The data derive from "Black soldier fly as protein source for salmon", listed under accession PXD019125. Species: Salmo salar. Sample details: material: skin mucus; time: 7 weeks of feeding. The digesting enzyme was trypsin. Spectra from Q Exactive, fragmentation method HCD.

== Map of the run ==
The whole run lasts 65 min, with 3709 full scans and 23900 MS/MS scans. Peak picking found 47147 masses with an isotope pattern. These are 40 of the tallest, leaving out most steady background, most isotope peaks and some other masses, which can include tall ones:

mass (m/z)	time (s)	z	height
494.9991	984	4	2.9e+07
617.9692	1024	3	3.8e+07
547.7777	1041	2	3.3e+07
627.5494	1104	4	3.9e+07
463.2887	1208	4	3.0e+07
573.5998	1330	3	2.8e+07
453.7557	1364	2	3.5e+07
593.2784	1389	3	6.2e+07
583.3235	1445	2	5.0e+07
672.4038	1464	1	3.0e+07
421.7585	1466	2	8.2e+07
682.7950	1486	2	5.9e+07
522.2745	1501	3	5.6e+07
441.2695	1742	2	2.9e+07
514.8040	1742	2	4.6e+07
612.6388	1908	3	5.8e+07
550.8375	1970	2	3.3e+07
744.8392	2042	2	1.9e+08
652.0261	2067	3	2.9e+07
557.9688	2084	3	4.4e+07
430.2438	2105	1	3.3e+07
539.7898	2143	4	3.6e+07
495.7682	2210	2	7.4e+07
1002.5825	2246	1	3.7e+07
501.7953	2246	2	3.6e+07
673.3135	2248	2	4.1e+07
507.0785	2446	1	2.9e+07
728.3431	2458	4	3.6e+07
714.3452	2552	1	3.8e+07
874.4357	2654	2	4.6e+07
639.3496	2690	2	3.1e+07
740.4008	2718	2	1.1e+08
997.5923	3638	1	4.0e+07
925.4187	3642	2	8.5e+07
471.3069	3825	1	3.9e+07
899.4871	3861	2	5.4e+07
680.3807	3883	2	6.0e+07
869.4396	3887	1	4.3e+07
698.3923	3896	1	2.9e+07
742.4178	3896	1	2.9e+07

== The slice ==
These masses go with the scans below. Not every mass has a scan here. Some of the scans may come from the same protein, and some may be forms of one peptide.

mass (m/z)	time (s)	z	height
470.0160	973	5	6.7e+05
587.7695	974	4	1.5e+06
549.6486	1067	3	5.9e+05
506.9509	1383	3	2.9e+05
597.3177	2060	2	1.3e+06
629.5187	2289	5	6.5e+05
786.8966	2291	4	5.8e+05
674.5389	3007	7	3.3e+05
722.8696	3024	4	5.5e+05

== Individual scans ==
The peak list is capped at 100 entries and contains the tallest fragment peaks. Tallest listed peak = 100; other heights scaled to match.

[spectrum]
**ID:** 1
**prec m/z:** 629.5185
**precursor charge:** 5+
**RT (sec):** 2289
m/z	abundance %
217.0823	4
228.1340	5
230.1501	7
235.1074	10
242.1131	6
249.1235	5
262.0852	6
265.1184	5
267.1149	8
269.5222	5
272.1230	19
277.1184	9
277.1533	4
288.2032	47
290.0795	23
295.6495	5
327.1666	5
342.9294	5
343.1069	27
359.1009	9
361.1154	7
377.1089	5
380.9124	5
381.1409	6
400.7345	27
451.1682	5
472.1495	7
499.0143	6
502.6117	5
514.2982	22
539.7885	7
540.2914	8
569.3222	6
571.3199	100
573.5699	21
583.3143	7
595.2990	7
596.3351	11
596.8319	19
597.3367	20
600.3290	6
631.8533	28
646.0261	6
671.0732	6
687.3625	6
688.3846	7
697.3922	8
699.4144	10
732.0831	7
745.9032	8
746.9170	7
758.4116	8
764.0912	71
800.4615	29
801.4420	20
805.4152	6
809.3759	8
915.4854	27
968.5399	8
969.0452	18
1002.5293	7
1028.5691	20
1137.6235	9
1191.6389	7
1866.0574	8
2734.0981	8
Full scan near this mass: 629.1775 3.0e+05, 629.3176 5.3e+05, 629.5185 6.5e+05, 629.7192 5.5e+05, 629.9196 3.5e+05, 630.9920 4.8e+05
Top hit: EAC[Carbamidomethyl]ESFEPGSIHYRPVAIALDTKGPEIR as its M+1 isotope (confidence 0.90)
Interpreted peaks: internal ES = 217.0823 | internal TK = 230.1501 | internal SF = 235.1074 | internal PGS = 242.1131 | internal FE-CO = 249.1235 | internal C[Carbamidomethyl]E-CO = 262.0852 | internal FE = 277.1184 | y2 = 288.2032 | internal C[Carbamidomethyl]E = 290.0795 | b3-H2O = 343.1069 | internal C[Carbamidomethyl]ES-H2O = 359.1009 | b3 = 361.1154 | internal C[Carbamidomethyl]ES = 377.1089 | y7++ = 400.7345 | b4-H2O = 472.1495 | y4 = 514.2982 | y5 = 571.3199 | y17+++ = 646.0261 | y6 = 699.4144 | y21+++ = 764.0912 | y7 = 800.4615 | y8 = 915.4854 | y17++ = 968.5399 | y17++ isotope = 969.0452 | y9 = 1028.5691

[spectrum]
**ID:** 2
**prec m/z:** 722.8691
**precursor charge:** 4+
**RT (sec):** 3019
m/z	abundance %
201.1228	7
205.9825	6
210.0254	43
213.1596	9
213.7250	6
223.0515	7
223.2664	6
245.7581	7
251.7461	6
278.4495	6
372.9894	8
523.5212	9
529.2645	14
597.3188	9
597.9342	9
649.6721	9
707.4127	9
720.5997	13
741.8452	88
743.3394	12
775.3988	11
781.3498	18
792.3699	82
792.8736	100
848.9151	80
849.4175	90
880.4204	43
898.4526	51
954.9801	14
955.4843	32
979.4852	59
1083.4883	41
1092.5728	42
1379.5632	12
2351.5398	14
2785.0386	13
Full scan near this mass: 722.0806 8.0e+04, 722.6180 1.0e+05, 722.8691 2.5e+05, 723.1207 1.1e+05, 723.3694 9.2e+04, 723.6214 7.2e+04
Top hit: GFFKEGDVVIVLTGWRPGSGYTNTMR as its M+1 isotope (confidence 0.90)
Interpreted peaks: internal VI = 213.1596 | y13++ = 741.8452 | b7 = 781.3498 | y14++ = 792.3699 | y14++ isotope = 792.8736 | y15++ = 848.9151 | y15++ isotope = 849.4175 | b8 = 880.4204 | y16++ = 898.4526 | y17++ = 954.9801 | y17++ isotope = 955.4843 | b9 = 979.4852 | y10 = 1083.4883 | b10 = 1092.5728

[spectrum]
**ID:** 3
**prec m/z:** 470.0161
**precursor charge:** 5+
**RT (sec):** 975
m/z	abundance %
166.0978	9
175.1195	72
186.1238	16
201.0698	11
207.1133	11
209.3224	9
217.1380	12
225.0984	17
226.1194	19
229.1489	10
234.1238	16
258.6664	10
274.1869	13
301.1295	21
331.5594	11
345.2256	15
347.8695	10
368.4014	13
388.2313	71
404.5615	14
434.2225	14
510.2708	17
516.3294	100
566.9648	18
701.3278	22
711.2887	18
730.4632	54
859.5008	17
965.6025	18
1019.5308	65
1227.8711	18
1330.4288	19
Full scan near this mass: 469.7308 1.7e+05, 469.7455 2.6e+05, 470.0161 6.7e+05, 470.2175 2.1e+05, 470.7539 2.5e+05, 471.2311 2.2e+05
Top hit: MNFSHGSHEYHC[Carbamidomethyl]ETIKNVR (confidence 0.90)
Interpreted peaks: y1 = 175.1195 | internal SH = 225.0984 | y4++ = 258.6664 | y2 = 274.1869 | internal YH = 301.1295 | y3 = 388.2313 | y8++ = 510.2708 | y4 = 516.3294 | y6 = 730.4632 | y7 = 859.5008 | y8 = 1019.5308

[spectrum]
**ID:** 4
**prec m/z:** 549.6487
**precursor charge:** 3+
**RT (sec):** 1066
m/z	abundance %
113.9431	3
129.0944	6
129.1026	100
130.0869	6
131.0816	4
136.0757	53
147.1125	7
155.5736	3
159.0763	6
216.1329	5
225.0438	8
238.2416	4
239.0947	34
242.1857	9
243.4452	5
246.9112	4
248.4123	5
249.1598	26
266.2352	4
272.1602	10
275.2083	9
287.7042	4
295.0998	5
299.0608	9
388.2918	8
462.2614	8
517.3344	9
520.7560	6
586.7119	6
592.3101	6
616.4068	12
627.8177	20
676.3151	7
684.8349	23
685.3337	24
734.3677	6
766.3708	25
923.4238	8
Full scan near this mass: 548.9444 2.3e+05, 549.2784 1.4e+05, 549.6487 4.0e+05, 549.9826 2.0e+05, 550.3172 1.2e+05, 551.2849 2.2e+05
Top hit: TGLIKGSGTSEVELKK (confidence 0.90)
Interpreted peaks: y1-H2O = 129.1026 | y1-NH3 = 130.0869 | a2 = 131.0816 | y1 = 147.1125 | b2 = 159.0763 | b3 = 272.1602 | y2 = 275.2083 | y3 = 388.2918 | y4 = 517.3344 | y5 = 616.4068

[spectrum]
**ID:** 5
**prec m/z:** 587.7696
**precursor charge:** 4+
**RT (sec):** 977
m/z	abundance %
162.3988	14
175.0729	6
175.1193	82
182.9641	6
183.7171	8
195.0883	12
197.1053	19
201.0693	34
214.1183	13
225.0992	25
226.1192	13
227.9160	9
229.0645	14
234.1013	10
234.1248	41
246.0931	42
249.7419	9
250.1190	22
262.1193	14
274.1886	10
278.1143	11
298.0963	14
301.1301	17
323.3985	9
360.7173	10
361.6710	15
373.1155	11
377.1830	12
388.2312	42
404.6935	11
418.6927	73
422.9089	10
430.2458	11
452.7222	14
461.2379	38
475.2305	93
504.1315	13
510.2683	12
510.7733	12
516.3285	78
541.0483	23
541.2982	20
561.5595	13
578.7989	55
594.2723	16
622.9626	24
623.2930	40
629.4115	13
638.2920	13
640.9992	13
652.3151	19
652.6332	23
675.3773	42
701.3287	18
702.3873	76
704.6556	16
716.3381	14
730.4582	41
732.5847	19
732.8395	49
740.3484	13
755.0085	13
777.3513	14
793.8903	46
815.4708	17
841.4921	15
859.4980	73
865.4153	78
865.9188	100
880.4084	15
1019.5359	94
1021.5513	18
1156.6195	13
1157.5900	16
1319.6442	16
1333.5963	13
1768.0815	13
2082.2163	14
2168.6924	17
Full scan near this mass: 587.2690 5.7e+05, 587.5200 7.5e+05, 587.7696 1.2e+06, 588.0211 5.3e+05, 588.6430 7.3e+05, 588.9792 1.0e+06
Top hit: MNFSHGSHEYHC[Carbamidomethyl]ETIKNVR as its M+2 isotope (confidence 0.99)
Interpreted peaks: y1 = 175.1193 | b2-NH3 = 229.0645 | b2 = 246.0931 | y2 = 274.1886 | y3 = 388.2312 | y7++ = 430.2458 | y8++ = 510.2683 | y8++ isotope = 510.7733 | y4 = 516.3285 | y9++ = 578.7989 | y15+++ = 622.9626 | y15+++ isotope = 623.2930 | y5 = 629.4115 | y11-NH3++ = 716.3381 | y6 = 730.4582 | y7-H2O = 841.4921 | y7 = 859.4980 | y14++ = 865.4153 | y14++ isotope = 865.9188 | y8 = 1019.5359 | y10 = 1319.6442

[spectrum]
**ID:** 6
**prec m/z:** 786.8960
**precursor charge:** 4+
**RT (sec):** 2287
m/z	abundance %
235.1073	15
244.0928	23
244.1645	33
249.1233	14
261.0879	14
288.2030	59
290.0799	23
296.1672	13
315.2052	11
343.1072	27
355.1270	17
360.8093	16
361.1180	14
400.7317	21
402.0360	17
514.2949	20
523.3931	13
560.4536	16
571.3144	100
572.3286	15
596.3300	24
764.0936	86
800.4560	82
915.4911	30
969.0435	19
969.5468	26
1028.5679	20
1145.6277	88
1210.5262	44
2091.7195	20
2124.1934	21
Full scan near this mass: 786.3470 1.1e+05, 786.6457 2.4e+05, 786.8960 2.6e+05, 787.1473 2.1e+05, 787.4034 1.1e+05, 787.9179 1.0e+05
Top hit: EAC[Carbamidomethyl]ESFEPGSIHYRPVAIALDTKGPEIR as its M+2 isotope (confidence 0.90)
Interpreted peaks: internal SF = 235.1073 | y2 = 288.2030 | internal C[Carbamidomethyl]E = 290.0799 | b3-H2O = 343.1072 | b3 = 361.1180 | y7++ = 400.7317 | y4 = 514.2949 | y5 = 571.3144 | y21+++ = 764.0936 | y7 = 800.4560 | y8 = 915.4911 | y9 = 1028.5679 | y21++ = 1145.6277

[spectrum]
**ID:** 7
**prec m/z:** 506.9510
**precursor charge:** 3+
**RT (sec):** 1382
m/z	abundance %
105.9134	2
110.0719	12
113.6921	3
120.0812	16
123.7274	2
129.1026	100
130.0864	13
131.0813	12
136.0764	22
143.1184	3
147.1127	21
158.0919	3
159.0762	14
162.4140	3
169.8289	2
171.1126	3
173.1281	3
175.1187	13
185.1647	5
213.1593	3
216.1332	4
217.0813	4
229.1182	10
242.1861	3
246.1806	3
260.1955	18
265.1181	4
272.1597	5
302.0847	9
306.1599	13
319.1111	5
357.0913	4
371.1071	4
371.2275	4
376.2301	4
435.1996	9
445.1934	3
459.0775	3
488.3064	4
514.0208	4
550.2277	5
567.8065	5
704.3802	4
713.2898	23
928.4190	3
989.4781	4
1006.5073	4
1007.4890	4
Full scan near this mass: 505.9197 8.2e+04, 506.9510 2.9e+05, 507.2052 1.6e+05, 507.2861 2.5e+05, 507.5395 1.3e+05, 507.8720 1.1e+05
Relative to scan 4, this peptide measures about 128.09 Da lighter. The peaks in common include that scan's b2, b3 and y1. Moved by the same mass: that scan's y3 to 260.1955 (y2 here), y5 to 488.3064 (y4 here).
Top hit: TGLIKGSGTSEVELK (confidence 0.99)
Interpreted peaks: y1-H2O = 129.1026 | y1-NH3 = 130.0864 | a2 = 131.0813 | y1 = 147.1127 | b2 = 159.0762 | y2-H2O = 242.1861 | y2 = 260.1955 | b3 = 272.1597 | y3-H2O = 371.2275 | internal SEVE = 445.1934 | y4 = 488.3064 | y11++ = 567.8065 | y6 = 704.3802 | y10-NH3 = 989.4781 | y10 = 1006.5073

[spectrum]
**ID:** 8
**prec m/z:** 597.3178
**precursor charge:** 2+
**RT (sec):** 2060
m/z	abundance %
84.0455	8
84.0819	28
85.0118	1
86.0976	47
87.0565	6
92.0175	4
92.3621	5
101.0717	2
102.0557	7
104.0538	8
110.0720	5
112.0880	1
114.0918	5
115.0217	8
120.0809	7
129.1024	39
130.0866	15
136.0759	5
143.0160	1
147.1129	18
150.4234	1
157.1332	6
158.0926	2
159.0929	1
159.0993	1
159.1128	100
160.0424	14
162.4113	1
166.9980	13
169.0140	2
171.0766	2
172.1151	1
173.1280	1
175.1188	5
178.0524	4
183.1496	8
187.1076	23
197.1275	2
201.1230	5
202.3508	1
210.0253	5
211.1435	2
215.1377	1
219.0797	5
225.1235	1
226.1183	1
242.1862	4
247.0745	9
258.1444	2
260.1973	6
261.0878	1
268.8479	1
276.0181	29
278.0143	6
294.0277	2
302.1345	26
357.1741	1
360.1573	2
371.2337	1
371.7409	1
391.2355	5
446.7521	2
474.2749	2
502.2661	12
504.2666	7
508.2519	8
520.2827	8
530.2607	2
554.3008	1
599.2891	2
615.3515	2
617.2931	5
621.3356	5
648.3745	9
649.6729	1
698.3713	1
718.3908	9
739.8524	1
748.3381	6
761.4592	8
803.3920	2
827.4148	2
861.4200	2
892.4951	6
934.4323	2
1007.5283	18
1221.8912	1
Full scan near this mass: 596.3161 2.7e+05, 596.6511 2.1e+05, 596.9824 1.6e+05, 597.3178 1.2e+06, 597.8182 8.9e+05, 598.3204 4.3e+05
Top hit: SVDMLKEMIK (confidence 0.99)
Interpreted peaks: imm(E-H2O) = 84.0455 | imm(K-NH3) = 84.0819 | imm(L/I) = 86.0976 | imm(E) = 102.0557 | imm(M) = 104.0538 | y1-H2O = 129.1024 | y1-NH3 = 130.0866 | y1 = 147.1129 | a2 = 159.1128 | b2 = 187.1076 | internal DM-CO = 219.0797 | y2-H2O = 242.1862 | internal DM = 247.0745 | internal KE = 258.1444 | y2 = 260.1973 | internal EM = 261.0878 | b3 = 302.1345 | internal DML = 360.1573 | y3 = 391.2355 | y7++ = 446.7521 | y4-H2O = 502.2661 | y8++ = 504.2666 | y4 = 520.2827 | y5 = 648.3745 | y6 = 761.4592 | b7 = 803.3920 | y7 = 892.4951 | b8 = 934.4323 | y8 = 1007.5283

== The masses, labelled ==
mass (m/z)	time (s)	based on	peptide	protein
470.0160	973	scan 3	MNFSHGSHEYHC[Carbamidomethyl]ETIKNVR	Pyruvate kinase (A0A1S3PT31)
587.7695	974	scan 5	MNFSHGSHEYHC[Carbamidomethyl]ETIKNVR as its M+2 isotope	Pyruvate kinase (A0A1S3PT31)
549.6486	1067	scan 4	TGLIKGSGTSEVELKK	Pyruvate kinase (A0A1S3PT31)
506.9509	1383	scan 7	TGLIKGSGTSEVELK	Pyruvate kinase (A0A1S3PT31)
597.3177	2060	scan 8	SVDMLKEMIK	Pyruvate kinase (A0A1S3PT31)
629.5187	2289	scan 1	EAC[Carbamidomethyl]ESFEPGSIHYRPVAIALDTKGPEIR as its M+1 isotope	Pyruvate kinase (A0A1S3PT31)
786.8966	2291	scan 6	EAC[Carbamidomethyl]ESFEPGSIHYRPVAIALDTKGPEIR as its M+2 isotope	Pyruvate kinase (A0A1S3PT31)
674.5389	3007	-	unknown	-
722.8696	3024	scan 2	GFFKEGDVVIVLTGWRPGSGYTNTMR as its M+1 isotope	Pyruvate kinase (A0A1S3PT31)

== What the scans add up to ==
- Scans 1, 2, 3, 4, 5, 6, 7 and 8: 6 peptides of Pyruvate kinase (LOC106587214, A0A1S3PT31). These scans cover residues 160-169, 177-239 and 604-629 of its 634 residues.